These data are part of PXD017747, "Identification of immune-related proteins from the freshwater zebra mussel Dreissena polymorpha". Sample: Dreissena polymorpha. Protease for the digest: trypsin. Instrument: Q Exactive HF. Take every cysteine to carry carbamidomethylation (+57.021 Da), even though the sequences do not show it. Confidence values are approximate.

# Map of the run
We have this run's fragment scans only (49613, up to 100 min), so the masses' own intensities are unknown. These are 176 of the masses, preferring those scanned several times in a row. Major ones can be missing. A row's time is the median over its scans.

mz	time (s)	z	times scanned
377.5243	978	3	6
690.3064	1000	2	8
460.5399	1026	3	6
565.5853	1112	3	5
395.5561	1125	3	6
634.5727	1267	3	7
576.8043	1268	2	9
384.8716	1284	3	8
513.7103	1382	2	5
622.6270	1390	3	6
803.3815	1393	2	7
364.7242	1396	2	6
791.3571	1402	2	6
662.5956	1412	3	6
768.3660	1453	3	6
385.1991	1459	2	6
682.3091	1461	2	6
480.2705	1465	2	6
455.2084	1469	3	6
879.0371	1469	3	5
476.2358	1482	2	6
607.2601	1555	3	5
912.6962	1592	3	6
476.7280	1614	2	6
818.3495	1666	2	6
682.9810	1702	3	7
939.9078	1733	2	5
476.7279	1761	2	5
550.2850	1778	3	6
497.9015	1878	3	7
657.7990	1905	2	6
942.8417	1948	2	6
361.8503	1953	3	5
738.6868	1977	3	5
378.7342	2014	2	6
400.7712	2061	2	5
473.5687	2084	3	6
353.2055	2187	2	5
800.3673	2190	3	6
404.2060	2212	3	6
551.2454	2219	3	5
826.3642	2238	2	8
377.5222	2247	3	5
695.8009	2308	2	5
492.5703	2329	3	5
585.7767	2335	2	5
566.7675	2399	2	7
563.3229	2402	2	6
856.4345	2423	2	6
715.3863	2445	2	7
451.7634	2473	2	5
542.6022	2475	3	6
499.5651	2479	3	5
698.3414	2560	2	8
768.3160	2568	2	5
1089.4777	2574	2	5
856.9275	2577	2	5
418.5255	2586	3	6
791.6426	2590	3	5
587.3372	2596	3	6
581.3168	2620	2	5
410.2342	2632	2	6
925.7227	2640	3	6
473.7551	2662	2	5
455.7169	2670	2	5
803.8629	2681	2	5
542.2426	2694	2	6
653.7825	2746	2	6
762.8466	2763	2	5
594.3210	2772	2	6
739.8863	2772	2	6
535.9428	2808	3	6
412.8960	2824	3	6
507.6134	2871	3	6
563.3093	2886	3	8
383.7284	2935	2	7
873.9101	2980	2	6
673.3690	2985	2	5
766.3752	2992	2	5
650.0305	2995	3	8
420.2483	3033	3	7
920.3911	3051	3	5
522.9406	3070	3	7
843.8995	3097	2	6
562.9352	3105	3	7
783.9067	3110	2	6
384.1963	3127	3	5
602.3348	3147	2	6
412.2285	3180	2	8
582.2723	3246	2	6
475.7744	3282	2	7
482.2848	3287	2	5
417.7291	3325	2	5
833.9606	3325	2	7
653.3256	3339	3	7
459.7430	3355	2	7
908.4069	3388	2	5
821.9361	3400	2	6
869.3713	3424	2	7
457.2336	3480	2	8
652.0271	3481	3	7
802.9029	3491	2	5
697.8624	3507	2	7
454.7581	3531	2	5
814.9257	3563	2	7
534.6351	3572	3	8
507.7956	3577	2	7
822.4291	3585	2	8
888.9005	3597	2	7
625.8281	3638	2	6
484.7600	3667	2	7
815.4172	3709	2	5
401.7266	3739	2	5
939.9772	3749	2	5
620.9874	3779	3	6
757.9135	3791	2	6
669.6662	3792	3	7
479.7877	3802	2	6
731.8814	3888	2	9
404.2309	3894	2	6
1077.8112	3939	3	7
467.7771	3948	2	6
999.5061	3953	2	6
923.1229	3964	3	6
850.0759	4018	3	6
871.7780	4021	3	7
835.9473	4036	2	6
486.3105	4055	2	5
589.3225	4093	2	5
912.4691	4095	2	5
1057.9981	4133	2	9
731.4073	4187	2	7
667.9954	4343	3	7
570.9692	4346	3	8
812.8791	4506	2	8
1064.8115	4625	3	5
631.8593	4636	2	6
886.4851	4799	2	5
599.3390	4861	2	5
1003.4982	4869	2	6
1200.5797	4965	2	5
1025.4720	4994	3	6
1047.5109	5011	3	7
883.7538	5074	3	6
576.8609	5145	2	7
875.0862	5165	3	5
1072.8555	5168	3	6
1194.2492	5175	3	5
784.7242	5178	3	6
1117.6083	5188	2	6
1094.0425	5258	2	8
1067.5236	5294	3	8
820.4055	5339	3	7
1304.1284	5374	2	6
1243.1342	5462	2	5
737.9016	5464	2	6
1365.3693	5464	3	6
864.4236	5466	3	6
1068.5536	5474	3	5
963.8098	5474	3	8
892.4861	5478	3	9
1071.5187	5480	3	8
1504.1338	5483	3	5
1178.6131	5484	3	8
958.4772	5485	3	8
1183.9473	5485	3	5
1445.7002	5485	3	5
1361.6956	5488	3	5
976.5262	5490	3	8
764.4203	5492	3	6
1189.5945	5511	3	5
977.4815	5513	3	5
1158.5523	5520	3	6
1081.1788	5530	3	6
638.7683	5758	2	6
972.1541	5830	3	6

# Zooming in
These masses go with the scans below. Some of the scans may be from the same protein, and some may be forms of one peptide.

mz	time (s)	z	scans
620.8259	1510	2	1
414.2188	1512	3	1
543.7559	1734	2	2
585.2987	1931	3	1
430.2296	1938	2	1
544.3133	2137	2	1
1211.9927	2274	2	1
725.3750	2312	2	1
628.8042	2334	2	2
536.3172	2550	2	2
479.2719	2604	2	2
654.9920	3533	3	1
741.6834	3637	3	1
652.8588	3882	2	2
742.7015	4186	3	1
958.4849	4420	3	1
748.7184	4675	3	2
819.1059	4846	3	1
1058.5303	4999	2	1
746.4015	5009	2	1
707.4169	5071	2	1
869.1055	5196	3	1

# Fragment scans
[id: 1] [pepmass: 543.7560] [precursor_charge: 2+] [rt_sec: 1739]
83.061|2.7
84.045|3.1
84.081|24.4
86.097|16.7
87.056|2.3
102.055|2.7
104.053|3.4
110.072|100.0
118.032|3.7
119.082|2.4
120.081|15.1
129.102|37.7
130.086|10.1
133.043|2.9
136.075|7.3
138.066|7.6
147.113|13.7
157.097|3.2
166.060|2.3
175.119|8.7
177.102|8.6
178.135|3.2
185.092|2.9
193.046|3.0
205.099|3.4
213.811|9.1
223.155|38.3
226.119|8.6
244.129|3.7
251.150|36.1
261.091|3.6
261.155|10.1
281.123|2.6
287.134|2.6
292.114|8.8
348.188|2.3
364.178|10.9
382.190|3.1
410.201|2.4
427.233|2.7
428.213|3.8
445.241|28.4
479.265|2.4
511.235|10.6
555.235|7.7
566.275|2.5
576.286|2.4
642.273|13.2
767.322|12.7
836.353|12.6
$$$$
Match: HLMEMPSNK
Conf.: high, 99%
Competing matches: -
From: Cytosol aminopeptidase (DPMN_167154, A0A9D4IYI9)
Peak identities: 84.045 [imm. E-H2O], 84.081 [imm. K-NH3], 86.097 [imm. L/I], 87.056 [imm. N], 102.055 [imm. E], 104.053 [imm. M], 110.072 [imm. H], 129.102 [y1-H2O], 130.086 [y1-NH3], 147.113 [y1], 157.097 [int PS-CO], 185.092 [int PS], 223.155 [a2], 244.129 [y2-NH3], 251.150 [b2], 261.091 [int ME], 261.155 [y2], 348.188 [y3], 364.178 [b3-H2O], 382.190 [b3], 427.233 [y4-H2O], 428.213 [y4-NH3], 445.241 [y4], 511.235 [b4], 576.286 [y5], 642.273 [b5], 836.353 [y7]

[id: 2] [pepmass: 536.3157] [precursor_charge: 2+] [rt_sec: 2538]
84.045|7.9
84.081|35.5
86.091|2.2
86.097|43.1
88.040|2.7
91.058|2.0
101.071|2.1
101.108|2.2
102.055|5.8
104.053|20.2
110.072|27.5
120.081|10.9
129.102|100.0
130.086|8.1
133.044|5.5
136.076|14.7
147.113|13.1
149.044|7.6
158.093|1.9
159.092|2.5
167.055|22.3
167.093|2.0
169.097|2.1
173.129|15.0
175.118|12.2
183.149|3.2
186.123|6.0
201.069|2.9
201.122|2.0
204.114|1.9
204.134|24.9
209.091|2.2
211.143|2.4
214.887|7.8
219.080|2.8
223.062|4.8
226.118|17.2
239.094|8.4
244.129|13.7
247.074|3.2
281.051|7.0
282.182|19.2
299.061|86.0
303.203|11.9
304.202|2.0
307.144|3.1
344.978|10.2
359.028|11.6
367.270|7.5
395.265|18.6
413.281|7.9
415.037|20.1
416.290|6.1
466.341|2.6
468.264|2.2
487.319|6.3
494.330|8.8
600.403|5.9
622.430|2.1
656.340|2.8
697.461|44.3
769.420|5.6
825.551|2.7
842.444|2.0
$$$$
Match: MDKPLALVGK
Conf.: high, 99%
Competing matches: -
From: Cytosol aminopeptidase (DPMN_167154, A0A9D4IYI9)
Peak identities: 84.081 [imm. K-NH3], 86.097 [imm. L/I], 88.040 [imm. D], 101.108 [imm. K], 104.053 [imm. M], 129.102 [y1-H2O], 130.086 [y1-NH3], 147.113 [y1], 186.123 [y2-H2O], 204.134 [y2], 219.080 [a2], 247.074 [b2], 282.182 [int PLA], 303.203 [y3], 395.265 [int PLAL], 413.281 [y8^2+], 416.290 [y4], 487.319 [y5], 494.330 [int PLALV], 600.403 [y6], 656.340 [b6], 697.461 [y7], 769.420 [b7], 825.551 [y8]

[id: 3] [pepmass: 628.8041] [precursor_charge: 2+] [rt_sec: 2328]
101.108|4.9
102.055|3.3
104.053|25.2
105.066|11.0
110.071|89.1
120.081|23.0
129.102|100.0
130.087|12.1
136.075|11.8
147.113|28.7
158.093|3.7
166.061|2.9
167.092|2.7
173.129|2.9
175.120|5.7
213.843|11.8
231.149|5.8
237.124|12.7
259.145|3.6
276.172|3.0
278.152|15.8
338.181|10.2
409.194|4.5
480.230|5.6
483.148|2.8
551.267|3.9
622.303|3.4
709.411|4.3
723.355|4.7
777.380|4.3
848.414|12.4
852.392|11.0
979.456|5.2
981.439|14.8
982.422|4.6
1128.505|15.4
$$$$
Match: KFEETAAAMMK
Conf.: high, 99%
Competing matches: -
From: Uncharacterized protein (DPMN_184433, A0A9D4I7D7)
Peak identities: 101.108 [a1], 102.055 [imm. E], 104.053 [imm. M], 120.081 [imm. F], 129.102 [y1-H2O], 130.087 [y1-NH3], 147.113 [y1], 259.145 [b2-NH3], 276.172 [b2], 278.152 [y2], 409.194 [y3], 480.230 [y4], 551.267 [y5], 622.303 [y6], 723.355 [y7], 777.380 [b7], 848.414 [b8], 852.392 [y8], 979.456 [b9], 981.439 [y9], 1128.505 [y10]

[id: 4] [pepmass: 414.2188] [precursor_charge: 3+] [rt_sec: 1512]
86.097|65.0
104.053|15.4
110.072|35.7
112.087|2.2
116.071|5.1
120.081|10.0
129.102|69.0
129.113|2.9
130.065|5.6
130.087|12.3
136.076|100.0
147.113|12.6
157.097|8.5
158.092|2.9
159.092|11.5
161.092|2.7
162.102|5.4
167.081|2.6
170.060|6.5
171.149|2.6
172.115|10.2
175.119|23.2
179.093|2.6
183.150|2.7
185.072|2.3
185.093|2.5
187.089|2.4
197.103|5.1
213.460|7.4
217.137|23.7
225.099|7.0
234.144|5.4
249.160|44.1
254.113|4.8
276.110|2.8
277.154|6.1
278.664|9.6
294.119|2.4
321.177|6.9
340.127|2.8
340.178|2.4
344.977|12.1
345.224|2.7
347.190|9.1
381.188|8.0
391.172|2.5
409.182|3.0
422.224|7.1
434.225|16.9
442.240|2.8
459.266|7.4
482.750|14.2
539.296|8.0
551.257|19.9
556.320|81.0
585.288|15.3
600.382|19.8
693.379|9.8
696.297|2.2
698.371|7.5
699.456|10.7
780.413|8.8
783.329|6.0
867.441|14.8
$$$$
Match: IYPSSHPNGIR
Conf.: high, 99%
Competing matches: -
From: Fibrinogen C-terminal domain-containing protein (DPMN_145593, A0A9D4F710)
Peak identities: 86.097 [imm. L/I], 110.072 [imm. H], 112.087 [imm. R-NH3], 129.113 [imm. R], 136.076 [imm. Y], 157.097 [int PS-CO], 158.092 [y1-NH3], 167.081 [int PS-H2O], 175.119 [y1], 185.093 [int PS], 197.103 [int SH-CO], 225.099 [int SH], 249.160 [a2], 277.154 [b2], 278.664 [y5^2+], 345.224 [y3], 347.190 [y6^2+], 409.182 [int PSSH], 434.225 [y8^2+], 442.240 [y4-NH3], 459.266 [y4], 482.750 [y9^2+], 539.296 [y5-NH3], 556.320 [y5], 693.379 [y6], 780.413 [y7], 867.441 [y8]
Likely co-fragmented peptide: MLYTSSK [z=2] - 147.113 [y1], 234.144 [y2], 321.177 [y3], 422.224 [y4], 585.288 [y5], 698.371 [y6]

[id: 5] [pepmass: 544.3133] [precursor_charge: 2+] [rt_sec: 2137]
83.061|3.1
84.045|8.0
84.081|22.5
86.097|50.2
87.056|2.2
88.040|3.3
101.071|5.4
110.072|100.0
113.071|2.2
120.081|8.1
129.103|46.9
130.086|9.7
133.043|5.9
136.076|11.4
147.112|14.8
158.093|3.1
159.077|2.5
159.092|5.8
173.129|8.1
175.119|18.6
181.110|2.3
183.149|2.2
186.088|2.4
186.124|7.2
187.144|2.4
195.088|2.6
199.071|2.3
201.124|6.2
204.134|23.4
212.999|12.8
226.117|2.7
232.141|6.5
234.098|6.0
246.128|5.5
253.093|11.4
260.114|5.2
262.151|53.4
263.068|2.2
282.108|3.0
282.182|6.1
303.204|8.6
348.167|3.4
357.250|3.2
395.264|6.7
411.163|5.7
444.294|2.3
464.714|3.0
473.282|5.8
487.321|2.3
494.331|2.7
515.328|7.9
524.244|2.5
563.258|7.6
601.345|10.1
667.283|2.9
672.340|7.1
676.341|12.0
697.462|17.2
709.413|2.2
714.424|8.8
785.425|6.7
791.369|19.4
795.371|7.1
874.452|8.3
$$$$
Compared with scan 2, this peptide measures about 16.00 Da heavier. The peaks in common include that scan's y1, y2, y3, y5 and y7. Moved by the same mass: scan 2's b2 to 263.068, b6 to 672.340, b7 to 785.425.
Match: M(+15.99)DKPLALVGK
Conf.: high, 99%
Competing matches: -
From: Cytosol aminopeptidase (DPMN_167154, A0A9D4IYI9)
Peak identities: 84.081 [imm. K-NH3], 86.097 [imm. L/I], 88.040 [imm. D], 129.103 [y1-H2O], 130.086 [y1-NH3], 147.112 [y1], 186.124 [y2-H2O], 199.071 [b2-CH4SO], 204.134 [y2], 263.068 [b2], 282.182 [int PLA], 303.204 [y3], 395.264 [int PLAL], 487.321 [y5], 494.331 [int PLALV], 672.340 [b6], 697.462 [y7], 785.425 [b7]

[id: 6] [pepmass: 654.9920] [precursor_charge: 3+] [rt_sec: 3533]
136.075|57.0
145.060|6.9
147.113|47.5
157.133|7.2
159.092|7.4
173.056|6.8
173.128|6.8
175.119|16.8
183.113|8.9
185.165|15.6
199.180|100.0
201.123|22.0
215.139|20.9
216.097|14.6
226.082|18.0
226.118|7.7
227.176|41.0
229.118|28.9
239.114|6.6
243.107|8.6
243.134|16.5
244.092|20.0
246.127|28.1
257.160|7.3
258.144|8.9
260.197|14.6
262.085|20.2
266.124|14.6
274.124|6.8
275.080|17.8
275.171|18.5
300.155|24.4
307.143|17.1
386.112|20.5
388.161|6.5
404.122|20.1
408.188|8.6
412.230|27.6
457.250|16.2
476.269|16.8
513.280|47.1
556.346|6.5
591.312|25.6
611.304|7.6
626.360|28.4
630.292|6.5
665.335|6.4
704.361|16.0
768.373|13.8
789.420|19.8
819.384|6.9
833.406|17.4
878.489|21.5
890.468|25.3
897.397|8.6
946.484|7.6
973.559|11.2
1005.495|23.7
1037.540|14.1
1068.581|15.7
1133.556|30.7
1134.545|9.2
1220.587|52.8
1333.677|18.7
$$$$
Match: LLENCLSGADTYLTHQK
Conf.: high, 99%
Competing matches: -
From: VWFA domain-containing protein (DPMN_110433, A0A9D4KCK5)
Peak identities: 136.075 [imm. Y], 145.060 [int SG], 147.113 [y1], 173.128 [int LS-CO], 183.113 [int LS-H2O], 199.180 [a2], 201.123 [int LS], 215.139 [int LT], 216.097 [int SGA], 226.082 [int EN-H2O], 227.176 [b2], 239.114 [int TH], 243.134 [int LE], 244.092 [int EN], 246.127 [int CL-CO], 257.160 [y2-H2O], 258.144 [y2-NH3], 266.124 [int HQ], 274.124 [int CL], 275.080 [int NC], 275.171 [y2], 386.112 [int ENC-H2O], 388.161 [int NCL], 404.122 [int ENC], 412.230 [y3], 513.280 [y4], 626.360 [y5], 630.292 [b5], 789.420 [y6], 890.468 [y7], 1005.495 [y8], 1133.556 [y10], 1220.587 [y11], 1333.677 [y12]

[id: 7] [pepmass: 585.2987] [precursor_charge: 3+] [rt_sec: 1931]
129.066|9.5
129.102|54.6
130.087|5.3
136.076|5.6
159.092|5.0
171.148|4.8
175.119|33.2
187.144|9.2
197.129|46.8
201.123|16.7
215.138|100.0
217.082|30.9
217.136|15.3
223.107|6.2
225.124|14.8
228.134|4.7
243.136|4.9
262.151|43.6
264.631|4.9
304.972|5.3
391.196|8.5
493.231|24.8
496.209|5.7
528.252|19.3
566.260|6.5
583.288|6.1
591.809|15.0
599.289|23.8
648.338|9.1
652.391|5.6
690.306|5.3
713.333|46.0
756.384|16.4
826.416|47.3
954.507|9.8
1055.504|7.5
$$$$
Match: EITDLNNKLNAHESR
Conf.: high, 99%
Competing matches: -
From: Uncharacterized protein (DPMN_184433, A0A9D4I7D7)
Peak identities: 175.119 [y1], 215.138 [a2], 217.082 [int TD], 225.124 [b2-H2O], 228.134 [int LN], 243.136 [b2], 262.151 [y2], 264.631 [y4^2+], 391.196 [y3], 528.252 [y4], 583.288 [y10-NH3^2+], 591.809 [y10^2+], 599.289 [y5], 648.338 [y11^2+], 713.333 [y6], 756.384 [y13^2+], 826.416 [y7], 954.507 [y8]

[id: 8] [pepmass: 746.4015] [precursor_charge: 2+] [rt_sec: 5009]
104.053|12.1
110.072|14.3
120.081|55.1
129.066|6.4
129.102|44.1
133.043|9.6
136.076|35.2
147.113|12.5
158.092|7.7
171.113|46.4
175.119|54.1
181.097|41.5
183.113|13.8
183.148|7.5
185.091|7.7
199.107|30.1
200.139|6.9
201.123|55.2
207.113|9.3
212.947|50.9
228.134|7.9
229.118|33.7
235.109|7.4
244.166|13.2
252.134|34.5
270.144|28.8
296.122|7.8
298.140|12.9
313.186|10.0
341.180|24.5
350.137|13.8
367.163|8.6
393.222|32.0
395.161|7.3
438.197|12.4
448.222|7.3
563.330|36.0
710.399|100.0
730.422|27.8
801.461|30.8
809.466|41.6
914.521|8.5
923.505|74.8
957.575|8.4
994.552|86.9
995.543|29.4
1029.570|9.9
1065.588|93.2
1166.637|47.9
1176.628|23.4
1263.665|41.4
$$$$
Match: LDPTAANVFGIAFR
Conf.: high, 99%
Competing matches: -
From: Peroxidase (DPMN_172079, A0A9D4E1L0)
Peak identities: 120.081 [imm. F], 158.092 [y1-NH3], 171.113 [int GI], 175.119 [y1], 181.097 [int PT-H2O], 199.107 [int PT], 201.123 [a2], 229.118 [b2], 252.134 [int PTA-H2O], 270.144 [int PTA], 341.180 [int PTAA], 393.222 [y3], 563.330 [y5], 710.399 [y6], 809.466 [y7], 923.505 [y8], 994.552 [y9], 1065.588 [y10], 1166.637 [y11], 1263.665 [y12]

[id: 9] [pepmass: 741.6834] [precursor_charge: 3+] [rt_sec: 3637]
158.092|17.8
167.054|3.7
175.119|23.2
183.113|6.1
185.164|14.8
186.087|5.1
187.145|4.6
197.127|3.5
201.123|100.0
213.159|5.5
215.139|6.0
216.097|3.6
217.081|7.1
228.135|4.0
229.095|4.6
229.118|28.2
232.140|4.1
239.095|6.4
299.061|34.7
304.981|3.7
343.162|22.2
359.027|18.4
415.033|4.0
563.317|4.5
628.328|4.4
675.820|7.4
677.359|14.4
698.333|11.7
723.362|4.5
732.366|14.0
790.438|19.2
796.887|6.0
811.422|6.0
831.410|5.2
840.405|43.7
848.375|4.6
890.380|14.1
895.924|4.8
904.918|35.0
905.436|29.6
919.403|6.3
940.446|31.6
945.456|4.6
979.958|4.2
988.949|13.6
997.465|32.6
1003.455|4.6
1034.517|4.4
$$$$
Match: DLNAESELCREDINTLSSR selected as M+1
Conf.: high, 99%
Competing matches: -
From: Fibrinogen C-terminal domain-containing protein (DPMN_145593, A0A9D4F710)
Peak identities: 158.092 [y1-NH3], 175.119 [y1], 186.087 [int NA], 187.145 [int TL-CO], 197.127 [int TL-H2O], 201.123 [a2], 215.139 [int TL], 216.097 [int NT], 217.081 [int ES], 228.135 [int LN], 229.118 [b2], 343.162 [b3], 563.317 [y5], 675.820 [y11^2+], 677.359 [y6], 723.362 [y12-H2O^2+], 732.366 [y12^2+], 790.438 [y7], 796.887 [y13^2+], 831.410 [y14-H2O^2+], 840.405 [y14^2+], 895.924 [y15-H2O^2+], 904.918 [y15^2+], 940.446 [y16^2+], 988.949 [y17-NH3^2+], 997.465 [y17^2+], 1034.517 [y9]

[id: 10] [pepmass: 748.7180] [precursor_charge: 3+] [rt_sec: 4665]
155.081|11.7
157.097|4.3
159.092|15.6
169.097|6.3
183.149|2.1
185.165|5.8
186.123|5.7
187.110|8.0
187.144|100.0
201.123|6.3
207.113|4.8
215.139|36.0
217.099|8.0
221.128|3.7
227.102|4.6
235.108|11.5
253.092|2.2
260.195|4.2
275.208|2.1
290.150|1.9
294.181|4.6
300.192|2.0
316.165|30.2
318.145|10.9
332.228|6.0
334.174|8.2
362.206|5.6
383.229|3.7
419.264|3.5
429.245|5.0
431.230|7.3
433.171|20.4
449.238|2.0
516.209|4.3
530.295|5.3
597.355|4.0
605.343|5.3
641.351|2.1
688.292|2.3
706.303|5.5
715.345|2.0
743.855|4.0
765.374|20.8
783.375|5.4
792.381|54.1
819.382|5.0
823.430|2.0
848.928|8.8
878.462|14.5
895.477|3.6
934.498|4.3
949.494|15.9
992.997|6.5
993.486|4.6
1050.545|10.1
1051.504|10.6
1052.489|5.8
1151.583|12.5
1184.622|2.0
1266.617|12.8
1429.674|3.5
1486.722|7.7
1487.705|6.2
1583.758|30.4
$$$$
Match: TLFSVIPGYDTTAICCLGKK
Conf.: high, 99%
Competing matches: -
From: Cytosol aminopeptidase (DPMN_167154, A0A9D4IYI9)
Peak identities: 155.081 [int PG], 186.123 [int GK], 187.144 [a2], 207.113 [int FS-CO], 215.139 [b2], 217.099 [int FS-H2O], 235.108 [int FS], 275.208 [y2], 300.192 [int SVI], 316.165 [int FSV-H2O], 318.145 [int PGY], 332.228 [y3], 334.174 [int FSV], 362.206 [b3], 431.230 [b4-H2O], 433.171 [int PGYD], 449.238 [b4], 530.295 [b5-H2O], 605.343 [y5], 715.345 [y12^2+], 743.855 [y13^2+], 765.374 [y6], 783.375 [y14-H2O^2+], 792.381 [y14^2+], 848.928 [y15^2+], 878.462 [y7], 949.494 [y8], 1050.545 [y9], 1151.583 [y10], 1266.617 [y11], 1429.674 [y12], 1583.758 [y14]

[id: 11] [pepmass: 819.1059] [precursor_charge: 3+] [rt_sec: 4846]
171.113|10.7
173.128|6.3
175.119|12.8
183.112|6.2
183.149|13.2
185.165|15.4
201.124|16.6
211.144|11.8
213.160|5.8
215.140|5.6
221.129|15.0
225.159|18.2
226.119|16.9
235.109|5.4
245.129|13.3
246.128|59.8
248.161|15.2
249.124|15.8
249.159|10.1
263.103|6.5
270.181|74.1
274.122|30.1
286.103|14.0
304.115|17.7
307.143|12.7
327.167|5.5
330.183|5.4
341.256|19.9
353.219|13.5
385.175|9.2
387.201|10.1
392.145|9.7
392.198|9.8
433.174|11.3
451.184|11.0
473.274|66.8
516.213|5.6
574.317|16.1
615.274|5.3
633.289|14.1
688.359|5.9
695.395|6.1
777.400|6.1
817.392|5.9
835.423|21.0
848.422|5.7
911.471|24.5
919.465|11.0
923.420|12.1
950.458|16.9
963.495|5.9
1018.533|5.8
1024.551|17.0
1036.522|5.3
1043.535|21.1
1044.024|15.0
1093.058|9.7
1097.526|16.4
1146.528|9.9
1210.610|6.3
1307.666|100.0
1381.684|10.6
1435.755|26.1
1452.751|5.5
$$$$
Match: VGLVTFSDTVKPIFDFNTPQTK selected as M+1
Conf.: high, 99%
Competing matches: -
From: VWFA domain-containing protein (DPMN_110433, A0A9D4KCK5)
Peak identities: 171.113 [int GL], 173.128 [int VT-CO], 183.112 [int VT-H2O], 183.149 [int PI-CO], 185.165 [int LV-CO], 201.124 [int VT], 211.144 [int PI], 213.160 [int LV], 221.129 [int TF-CO], 226.119 [int PQ], 235.109 [int FS], 248.161 [y2], 249.124 [int TF], 263.103 [int FD], 270.181 [b3], 286.103 [int SDT-H2O], 304.115 [int SDT], 327.167 [int TPQ], 451.184 [int TFSD], 473.274 [y4], 574.317 [y5], 688.359 [y6], 835.423 [y7], 919.465 [y16^2+], 950.458 [y8], 1043.535 [y18^2+], 1093.058 [y19^2+], 1097.526 [y9], 1210.610 [y10], 1307.666 [y11], 1435.755 [y12]

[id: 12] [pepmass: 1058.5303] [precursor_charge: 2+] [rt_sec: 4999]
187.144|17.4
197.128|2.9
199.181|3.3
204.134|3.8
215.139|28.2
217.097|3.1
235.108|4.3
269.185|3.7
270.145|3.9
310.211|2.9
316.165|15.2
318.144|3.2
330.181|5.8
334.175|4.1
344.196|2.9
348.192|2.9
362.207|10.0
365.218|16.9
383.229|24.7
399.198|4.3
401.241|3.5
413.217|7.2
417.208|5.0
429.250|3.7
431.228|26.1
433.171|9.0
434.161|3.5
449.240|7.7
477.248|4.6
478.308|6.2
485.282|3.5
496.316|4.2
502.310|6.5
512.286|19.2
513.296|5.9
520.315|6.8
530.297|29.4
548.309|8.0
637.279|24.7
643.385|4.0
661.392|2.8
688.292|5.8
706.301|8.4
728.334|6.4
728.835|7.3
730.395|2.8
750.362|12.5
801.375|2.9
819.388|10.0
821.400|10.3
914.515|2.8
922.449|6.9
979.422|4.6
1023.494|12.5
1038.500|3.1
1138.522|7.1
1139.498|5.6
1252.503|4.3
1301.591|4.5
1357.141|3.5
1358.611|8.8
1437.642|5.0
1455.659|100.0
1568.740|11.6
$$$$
Relative to scan 10, the neutral mass is about 128.09 Da lighter. Recurring here: that scan's b2, b3 and b4. Shifted by that mass: that scan's y5 to 477.248 (y4 here), y6 to 637.279 (y5 here), y7 to 750.362 (y6 here), y8 to 821.400 (y7 here), y9 to 922.449 (y8 here).
Match: TLFSVIPGYDTTAICCLGK
Conf.: high, 99%
Competing matches: -
From: Cytosol aminopeptidase (DPMN_167154, A0A9D4IYI9)
Peak identities: 187.144 [a2], 197.128 [b2-H2O], 204.134 [y2], 215.139 [b2], 217.097 [int FS-H2O], 235.108 [int FS], 310.211 [int VIP], 316.165 [int FSV-H2O], 318.144 [int PGY], 330.181 [int LFS-H2O], 334.175 [int FSV], 344.196 [b3-H2O], 348.192 [int LFS], 362.207 [b3], 431.228 [b4-H2O], 433.171 [int PGYD], 449.240 [b4], 477.248 [y4], 520.315 [a5], 530.297 [b5-H2O], 548.309 [b5], 637.279 [y5], 643.385 [b6-H2O], 661.392 [b6], 728.334 [y13^2+], 728.835 [y13^2+ iso1], 750.362 [y6], 821.400 [y7], 922.449 [y8], 1023.494 [y9], 1138.522 [y10], 1301.591 [y11], 1358.611 [y12], 1437.642 [y13-H2O], 1455.659 [y13], 1568.740 [y14]

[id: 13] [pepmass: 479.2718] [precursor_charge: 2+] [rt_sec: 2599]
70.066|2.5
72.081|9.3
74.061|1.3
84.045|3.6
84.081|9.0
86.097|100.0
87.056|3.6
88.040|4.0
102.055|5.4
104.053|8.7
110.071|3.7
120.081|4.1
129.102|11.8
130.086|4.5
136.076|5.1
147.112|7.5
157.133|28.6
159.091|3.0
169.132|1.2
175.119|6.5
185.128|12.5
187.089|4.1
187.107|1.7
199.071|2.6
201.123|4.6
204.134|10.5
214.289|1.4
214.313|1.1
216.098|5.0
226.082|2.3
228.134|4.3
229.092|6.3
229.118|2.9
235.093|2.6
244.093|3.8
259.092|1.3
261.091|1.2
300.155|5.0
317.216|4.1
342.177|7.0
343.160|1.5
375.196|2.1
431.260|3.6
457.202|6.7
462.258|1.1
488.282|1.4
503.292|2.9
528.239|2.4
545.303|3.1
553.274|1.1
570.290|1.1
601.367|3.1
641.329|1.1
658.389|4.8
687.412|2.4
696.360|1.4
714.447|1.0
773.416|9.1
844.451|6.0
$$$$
Match: LADLNNIGK
Conf.: high, 99%
Competing matches: -
From: Cytosol aminopeptidase (DPMN_167154, A0A9D4IYI9)
Peak identities: 84.081 [imm. K-NH3], 86.097 [imm. L/I], 87.056 [imm. N], 88.040 [imm. D], 129.102 [y1-H2O], 130.086 [y1-NH3], 147.112 [y1], 157.133 [a2], 185.128 [b2], 187.107 [y2-NH3], 201.123 [int DL-CO], 204.134 [y2], 228.134 [int LN], 229.092 [int NN], 229.118 [int DL], 300.155 [b3], 317.216 [y3], 342.177 [int LNN], 343.160 [int DLN], 431.260 [y4], 457.202 [int DLNN], 545.303 [y5], 641.329 [b6], 658.389 [y6], 773.416 [y7], 844.451 [y8]

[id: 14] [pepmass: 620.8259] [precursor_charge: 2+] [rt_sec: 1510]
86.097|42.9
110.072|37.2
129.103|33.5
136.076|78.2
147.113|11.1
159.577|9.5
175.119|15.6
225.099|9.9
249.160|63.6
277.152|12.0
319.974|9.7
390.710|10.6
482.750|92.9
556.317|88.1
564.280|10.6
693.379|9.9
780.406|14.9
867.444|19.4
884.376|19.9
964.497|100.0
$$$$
The same neutral mass as scan 4, at another charge and at about the same time. Shared peaks include that scan's b2, y1, y5, y6, y7, y8 and y9^2+.
Match: IYPSSHPNGIR
Conf.: high, 99%
Competing matches: -
From: Fibrinogen C-terminal domain-containing protein (DPMN_145593, A0A9D4F710)
Peak identities: 86.097 [imm. L/I], 110.072 [imm. H], 136.076 [imm. Y], 175.119 [y1], 225.099 [int SH], 249.160 [a2], 277.152 [b2], 390.710 [y7^2+], 482.750 [y9^2+], 556.317 [y5], 564.280 [y10^2+], 693.379 [y6], 780.406 [y7], 867.444 [y8], 964.497 [y9]

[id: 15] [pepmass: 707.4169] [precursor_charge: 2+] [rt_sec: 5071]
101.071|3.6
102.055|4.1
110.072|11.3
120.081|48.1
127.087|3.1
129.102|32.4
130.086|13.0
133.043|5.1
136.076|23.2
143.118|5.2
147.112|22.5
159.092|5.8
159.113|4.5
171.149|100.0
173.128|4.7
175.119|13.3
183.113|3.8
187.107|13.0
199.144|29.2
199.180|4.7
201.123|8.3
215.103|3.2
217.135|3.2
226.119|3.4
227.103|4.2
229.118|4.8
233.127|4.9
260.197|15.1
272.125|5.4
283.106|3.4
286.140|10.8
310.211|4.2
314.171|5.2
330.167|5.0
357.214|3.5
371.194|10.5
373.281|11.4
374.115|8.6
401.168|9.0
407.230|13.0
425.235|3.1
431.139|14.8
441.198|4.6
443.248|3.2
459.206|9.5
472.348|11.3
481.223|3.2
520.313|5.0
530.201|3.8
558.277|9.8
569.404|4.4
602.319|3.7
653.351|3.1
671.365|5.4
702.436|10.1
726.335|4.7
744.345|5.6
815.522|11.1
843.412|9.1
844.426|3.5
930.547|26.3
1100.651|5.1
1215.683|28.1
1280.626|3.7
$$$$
Match: VVDGIDLTEVLLK
Conf.: high, 99%
Competing matches: -
From: N-acetylgalactosamine-6-sulfatase (DPMN_176432, A0A9D4E895)
Peak identities: 102.055 [imm. E], 129.102 [y1-H2O], 130.086 [y1-NH3], 147.112 [y1], 171.149 [a2], 187.107 [int VD-CO], 199.144 [b2], 201.123 [int ID-CO], 215.103 [int VD], 229.118 [int ID], 260.197 [y2], 272.125 [int VDG], 286.140 [int DGI], 314.171 [b3], 330.167 [int DLT], 371.194 [b4], 373.281 [y3], 401.168 [int DGID], 443.248 [int IDLT], 459.206 [int DLTE], 472.348 [y4], 702.436 [y6], 815.522 [y7], 930.547 [y8], 1100.651 [y10], 1215.683 [y11]

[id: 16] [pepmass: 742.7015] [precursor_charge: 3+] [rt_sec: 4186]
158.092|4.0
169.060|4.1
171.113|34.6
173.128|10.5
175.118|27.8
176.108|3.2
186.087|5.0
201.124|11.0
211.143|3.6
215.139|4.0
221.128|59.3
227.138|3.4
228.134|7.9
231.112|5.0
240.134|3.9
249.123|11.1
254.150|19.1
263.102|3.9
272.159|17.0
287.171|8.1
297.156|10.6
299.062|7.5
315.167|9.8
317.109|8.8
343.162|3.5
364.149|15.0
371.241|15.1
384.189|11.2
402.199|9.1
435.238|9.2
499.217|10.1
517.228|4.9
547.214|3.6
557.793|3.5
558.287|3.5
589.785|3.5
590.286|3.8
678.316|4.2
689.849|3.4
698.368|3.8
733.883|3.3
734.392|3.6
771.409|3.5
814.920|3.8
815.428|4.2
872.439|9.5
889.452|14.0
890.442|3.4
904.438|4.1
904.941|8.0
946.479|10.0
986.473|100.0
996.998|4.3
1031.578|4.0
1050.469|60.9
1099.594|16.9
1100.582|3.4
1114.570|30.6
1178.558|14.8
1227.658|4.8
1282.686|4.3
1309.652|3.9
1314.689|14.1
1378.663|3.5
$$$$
Match: GITFDSGGISIKPSANMDLM(+15.99)R
Conf.: medium, 80%
Competing matches: GITFDSGGISIKPSANM(+15.99)DLMR [very low, 10%]
Same sequence; the site is what is uncertain.
From: Cytosol aminopeptidase (DPMN_167154, A0A9D4IYI9)
Peak identities (best match): 158.092 [y1-NH3], 171.113 [b2], 175.118 [y1], 228.134 [int GGI], 254.150 [b3-H2O], 272.159 [b3], 315.167 [int SGGI], 317.109 [int DSGG], 364.149 [int TFD], 371.241 [y3-CH4SO], 435.238 [y3], 517.228 [y9-NH3^2+], 589.785 [y10^2+], 590.286 [y10^2+ iso1], 678.316 [b7], 689.849 [y12^2+], 872.439 [y17-CH4SO^2+], 904.438 [y17^2+], 904.941 [y17^2+ iso1], 986.473 [y9-CH4SO], 1050.469 [y9], 1114.570 [y10-CH4SO], 1178.558 [y10], 1314.689 [y12-CH4SO], 1378.663 [y12]

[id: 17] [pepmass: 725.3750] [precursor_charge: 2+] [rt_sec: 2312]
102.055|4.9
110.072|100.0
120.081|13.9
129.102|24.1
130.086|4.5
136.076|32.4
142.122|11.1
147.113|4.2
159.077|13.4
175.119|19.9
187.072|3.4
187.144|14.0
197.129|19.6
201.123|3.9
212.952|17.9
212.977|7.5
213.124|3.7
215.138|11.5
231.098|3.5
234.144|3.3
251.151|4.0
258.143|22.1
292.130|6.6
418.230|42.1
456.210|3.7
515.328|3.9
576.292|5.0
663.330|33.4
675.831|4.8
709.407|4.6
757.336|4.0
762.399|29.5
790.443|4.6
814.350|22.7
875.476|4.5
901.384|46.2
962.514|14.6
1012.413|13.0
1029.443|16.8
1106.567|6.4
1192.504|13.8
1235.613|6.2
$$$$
Match: LTEGSSLVSSAPSSK
Conf.: high, 99%
Competing matches: -
From: Ig-like domain-containing protein (DPMN_093215, A0A9D4R1N1)
Peak identities: 102.055 [imm. E], 129.102 [y1-H2O], 130.086 [y1-NH3], 147.113 [y1], 187.144 [a2], 197.129 [b2-H2O], 215.138 [b2], 234.144 [y2], 418.230 [y4], 576.292 [y6], 663.330 [y7], 762.399 [y8], 875.476 [y9], 962.514 [y10], 1106.567 [y12], 1235.613 [y13]
Likely co-fragmented peptide: TGVYQSGFCSSTR [z=2] - 159.077 [b2], 175.119 [y1], 258.143 [b3], 814.350 [y7], 901.384 [y8], 1029.443 [y9], 1192.504 [y10]

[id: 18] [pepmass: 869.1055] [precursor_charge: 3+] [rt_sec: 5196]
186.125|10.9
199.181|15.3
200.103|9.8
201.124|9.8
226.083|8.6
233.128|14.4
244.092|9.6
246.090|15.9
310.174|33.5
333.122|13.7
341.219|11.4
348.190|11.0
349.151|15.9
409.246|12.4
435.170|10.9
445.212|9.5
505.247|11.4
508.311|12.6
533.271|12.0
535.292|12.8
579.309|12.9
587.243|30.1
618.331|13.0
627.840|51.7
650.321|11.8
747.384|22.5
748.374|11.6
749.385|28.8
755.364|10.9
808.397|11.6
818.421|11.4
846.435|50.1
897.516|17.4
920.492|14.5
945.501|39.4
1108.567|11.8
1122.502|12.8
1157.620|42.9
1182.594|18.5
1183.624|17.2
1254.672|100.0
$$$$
Match: MNSFLAVAQGSNEPPYFLEVVYK selected as M+2
Conf.: fairly high, 90%
Competing matches: -
From: Cytosol aminopeptidase (DPMN_167154, A0A9D4IYI9)
Peak identities: 200.103 [int AQ], 226.083 [int NE-H2O], 244.092 [int NE], 246.090 [b2], 310.174 [y2], 333.122 [b3], 348.190 [int SFL], 349.151 [int NSF], 409.246 [y3], 508.311 [y4], 579.309 [y9^2+], 618.331 [int PPYFL], 627.840 [y10^2+], 650.321 [int PYFLE], 749.385 [y12^2+], 897.516 [y7], 1157.620 [y9], 1254.672 [y10]

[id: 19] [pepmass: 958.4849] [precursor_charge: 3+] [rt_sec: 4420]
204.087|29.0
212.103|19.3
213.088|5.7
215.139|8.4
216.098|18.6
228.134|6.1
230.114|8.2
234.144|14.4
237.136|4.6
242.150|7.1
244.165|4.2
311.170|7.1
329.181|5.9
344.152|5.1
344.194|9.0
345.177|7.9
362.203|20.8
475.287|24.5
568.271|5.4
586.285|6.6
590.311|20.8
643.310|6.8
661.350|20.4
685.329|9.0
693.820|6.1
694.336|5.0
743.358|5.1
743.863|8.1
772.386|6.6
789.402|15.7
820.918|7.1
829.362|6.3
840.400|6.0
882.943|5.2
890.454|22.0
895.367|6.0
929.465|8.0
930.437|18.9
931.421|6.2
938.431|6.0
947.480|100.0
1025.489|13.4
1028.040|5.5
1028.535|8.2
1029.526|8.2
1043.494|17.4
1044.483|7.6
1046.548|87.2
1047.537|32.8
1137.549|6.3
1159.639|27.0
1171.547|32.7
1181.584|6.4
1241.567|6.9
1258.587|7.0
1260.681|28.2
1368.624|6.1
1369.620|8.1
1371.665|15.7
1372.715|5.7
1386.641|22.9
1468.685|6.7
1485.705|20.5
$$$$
Match: STQNNFHTLQSQVQTLVGTQADLQSK
Conf.: medium, 75%
Competing matches: -
Peak identities: 212.103 [int TQ-H2O], 215.139 [int TL], 216.098 [int QS], 228.134 [int QV], 230.114 [int TQ], 234.144 [y2], 242.150 [int LQ], 311.170 [int LQS-H2O], 329.181 [int LQS], 344.194 [y3-H2O], 345.177 [y3-NH3], 362.203 [y3], 475.287 [y4], 586.285 [b10^2+], 590.311 [y5], 661.350 [y6], 693.820 [b12^2+], 743.358 [b13^2+], 743.863 [b13^2+ iso1], 772.386 [y7-NH3], 789.402 [y7], 829.362 [b7], 890.454 [y8], 929.465 [y9-H2O], 947.480 [y9], 1025.489 [b9-H2O], 1028.535 [y10-H2O], 1029.526 [y10-NH3], 1043.494 [b9], 1046.548 [y10], 1159.639 [y11], 1171.547 [b10], 1241.567 [b11-NH3], 1258.587 [b11], 1260.681 [y12], 1368.624 [b12-H2O], 1369.620 [b12-NH3], 1386.641 [b12], 1468.685 [b13-NH3], 1485.705 [b13]

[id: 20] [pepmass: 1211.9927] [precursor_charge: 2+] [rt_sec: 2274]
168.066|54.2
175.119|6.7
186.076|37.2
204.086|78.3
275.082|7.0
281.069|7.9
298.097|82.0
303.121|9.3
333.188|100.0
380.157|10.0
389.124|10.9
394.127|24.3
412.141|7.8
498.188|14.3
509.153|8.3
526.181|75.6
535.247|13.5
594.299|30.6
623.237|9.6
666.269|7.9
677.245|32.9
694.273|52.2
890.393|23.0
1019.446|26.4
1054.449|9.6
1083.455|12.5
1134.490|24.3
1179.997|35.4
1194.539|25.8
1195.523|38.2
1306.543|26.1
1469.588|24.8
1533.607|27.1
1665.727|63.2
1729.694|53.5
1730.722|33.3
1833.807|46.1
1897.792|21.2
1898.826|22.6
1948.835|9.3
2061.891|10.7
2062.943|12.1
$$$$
Match: unidentified

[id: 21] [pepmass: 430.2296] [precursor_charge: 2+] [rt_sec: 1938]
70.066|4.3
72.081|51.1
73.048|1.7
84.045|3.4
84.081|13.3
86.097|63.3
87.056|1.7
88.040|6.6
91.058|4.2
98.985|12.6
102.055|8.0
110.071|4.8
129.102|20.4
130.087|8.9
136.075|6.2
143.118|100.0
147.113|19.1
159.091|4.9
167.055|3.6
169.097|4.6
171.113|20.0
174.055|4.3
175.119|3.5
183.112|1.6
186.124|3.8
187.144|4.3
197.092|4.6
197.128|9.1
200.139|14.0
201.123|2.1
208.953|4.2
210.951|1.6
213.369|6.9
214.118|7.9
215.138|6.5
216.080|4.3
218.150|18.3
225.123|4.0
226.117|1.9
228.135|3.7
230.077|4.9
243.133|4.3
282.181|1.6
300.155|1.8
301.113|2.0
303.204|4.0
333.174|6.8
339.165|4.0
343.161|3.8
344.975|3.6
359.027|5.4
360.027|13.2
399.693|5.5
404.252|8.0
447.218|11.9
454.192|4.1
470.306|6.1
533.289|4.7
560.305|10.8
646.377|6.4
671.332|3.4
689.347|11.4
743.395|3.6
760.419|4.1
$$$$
Match: LGENLDAK
Conf.: fairly high, 95%
Competing matches: -
From: RNA-directed DNA polymerase (DPMN_059947, A0A9D4HFI4)
Peak identities: 84.045 [imm. E-H2O], 84.081 [imm. K-NH3], 86.097 [imm. L/I], 87.056 [imm. N], 88.040 [imm. D], 102.055 [imm. E], 129.102 [y1-H2O], 130.087 [y1-NH3], 143.118 [a2], 147.113 [y1], 171.113 [b2], 200.139 [y2-H2O], 201.123 [y2-NH3], 218.150 [y2], 228.135 [int NL], 300.155 [b3], 301.113 [int GEN], 333.174 [y3], 343.161 [int NLD], 560.305 [y5], 671.332 [y6-H2O], 689.347 [y6]

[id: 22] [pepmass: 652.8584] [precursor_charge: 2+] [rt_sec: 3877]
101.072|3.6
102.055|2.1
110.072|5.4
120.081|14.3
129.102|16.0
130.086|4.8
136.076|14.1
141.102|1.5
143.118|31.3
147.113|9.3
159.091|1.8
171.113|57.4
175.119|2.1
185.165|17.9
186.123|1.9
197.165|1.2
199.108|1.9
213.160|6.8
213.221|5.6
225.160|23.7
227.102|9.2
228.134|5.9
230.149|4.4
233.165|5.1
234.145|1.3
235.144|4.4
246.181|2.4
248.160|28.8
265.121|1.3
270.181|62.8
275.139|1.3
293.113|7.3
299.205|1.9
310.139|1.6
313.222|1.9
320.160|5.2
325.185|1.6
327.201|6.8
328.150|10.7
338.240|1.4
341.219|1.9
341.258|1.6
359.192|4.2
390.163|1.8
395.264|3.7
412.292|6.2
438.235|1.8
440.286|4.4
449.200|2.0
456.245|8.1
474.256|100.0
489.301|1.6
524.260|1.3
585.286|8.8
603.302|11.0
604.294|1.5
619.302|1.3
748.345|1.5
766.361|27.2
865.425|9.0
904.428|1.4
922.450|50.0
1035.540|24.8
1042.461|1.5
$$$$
Match: GLVLGVYEPETK
Conf.: high, 99%
Competing matches: -
From: Cytosol aminopeptidase (DPMN_167154, A0A9D4IYI9)
Peak identities: 102.055 [imm. E], 129.102 [y1-H2O], 130.086 [y1-NH3], 136.076 [imm. Y], 143.118 [a2], 147.113 [y1], 171.113 [b2], 185.165 [int LV-CO], 199.108 [int EP-CO], 213.160 [int LV], 227.102 [int EP], 230.149 [y2-H2O], 248.160 [y2], 265.121 [int YE-CO], 270.181 [b3], 293.113 [int YE], 310.139 [int PET-H2O], 320.160 [int GVY], 328.150 [int PET], 359.192 [y3-H2O], 390.163 [int YEP], 412.292 [a5], 440.286 [b5], 449.200 [int GVYE], 456.245 [y4-H2O], 474.256 [y4], 585.286 [y5-H2O], 603.302 [y5], 748.345 [y6-H2O], 766.361 [y6], 865.425 [y7], 922.450 [y8], 1035.540 [y9]

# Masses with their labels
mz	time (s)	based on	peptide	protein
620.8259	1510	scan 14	IYPSSHPNGIR	Fibrinogen C-terminal domain-containing protein (A0A9D4F710)
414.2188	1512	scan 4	IYPSSHPNGIR	Fibrinogen C-terminal domain-containing protein (A0A9D4F710)
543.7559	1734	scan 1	HLMEMPSNK	Cytosol aminopeptidase (A0A9D4IYI9)
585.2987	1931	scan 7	EITDLNNKLNAHESR	Uncharacterized protein (A0A9D4I7D7)
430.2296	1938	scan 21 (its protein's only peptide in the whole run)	LGENLDAK	RNA-directed DNA polymerase (A0A9D4HFI4) (rests on one peptide)
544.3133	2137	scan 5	M(+15.99)DKPLALVGK	Cytosol aminopeptidase (A0A9D4IYI9)
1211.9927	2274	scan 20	unassigned	-
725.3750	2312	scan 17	LTEGSSLVSSAPSSK	Ig-like domain-containing protein (A0A9D4R1N1)
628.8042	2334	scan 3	KFEETAAAMMK	Uncharacterized protein (A0A9D4I7D7)
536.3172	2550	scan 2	MDKPLALVGK	Cytosol aminopeptidase (A0A9D4IYI9)
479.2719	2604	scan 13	LADLNNIGK	Cytosol aminopeptidase (A0A9D4IYI9)
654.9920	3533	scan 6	LLENCLSGADTYLTHQK	VWFA domain-containing protein (A0A9D4KCK5)
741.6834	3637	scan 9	DLNAESELCREDINTLSSR selected as M+1	Fibrinogen C-terminal domain-containing protein (A0A9D4F710)
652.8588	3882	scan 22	GLVLGVYEPETK	Cytosol aminopeptidase (A0A9D4IYI9)
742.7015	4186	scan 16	GITFDSGGISIKPSANMDLM(+15.99)R (site uncertain)	Cytosol aminopeptidase (A0A9D4IYI9)
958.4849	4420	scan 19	STQNNFHTLQSQVQTLVGTQADLQSK (uncertain)	-
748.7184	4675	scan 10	TLFSVIPGYDTTAICCLGKK	Cytosol aminopeptidase (A0A9D4IYI9)
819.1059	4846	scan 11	VGLVTFSDTVKPIFDFNTPQTK selected as M+1	VWFA domain-containing protein (A0A9D4KCK5)
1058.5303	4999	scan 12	TLFSVIPGYDTTAICCLGK	Cytosol aminopeptidase (A0A9D4IYI9)
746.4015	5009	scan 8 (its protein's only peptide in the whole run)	LDPTAANVFGIAFR	Peroxidase (A0A9D4E1L0) (rests on one peptide)
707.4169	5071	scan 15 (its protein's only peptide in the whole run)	VVDGIDLTEVLLK	N-acetylgalactosamine-6-sulfatase (A0A9D4E895) (rests on one peptide)
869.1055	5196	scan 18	MNSFLAVAQGSNEPPYFLEVVYK selected as M+2	Cytosol aminopeptidase (A0A9D4IYI9)

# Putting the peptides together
- Scans 1, 2, 5, 10, 12, 13, 16, 18 and 22: 8 peptides of Cytosol aminopeptidase (DPMN_167154, A0A9D4IYI9). These scans cover residues 4-15, 56-75, 185-193, 228-250, 256-286 and 430-438 of its 505 residues.
- Scans 3 and 7: 2 peptides of Uncharacterized protein (DPMN_184433, A0A9D4I7D7). These scans cover residues 87-101 and 159-169 of its 1018 residues.
- Scans 4, 9 and 14: 2 peptides of Fibrinogen C-terminal domain-containing protein (DPMN_145593, A0A9D4F710). These scans cover residues 77-95 and 420-430 of its 609 residues.
- Scans 6 and 11: 2 peptides of VWFA domain-containing protein (DPMN_110433, A0A9D4KCK5). These scans cover residues 347-368 and 551-567 of its 685 residues.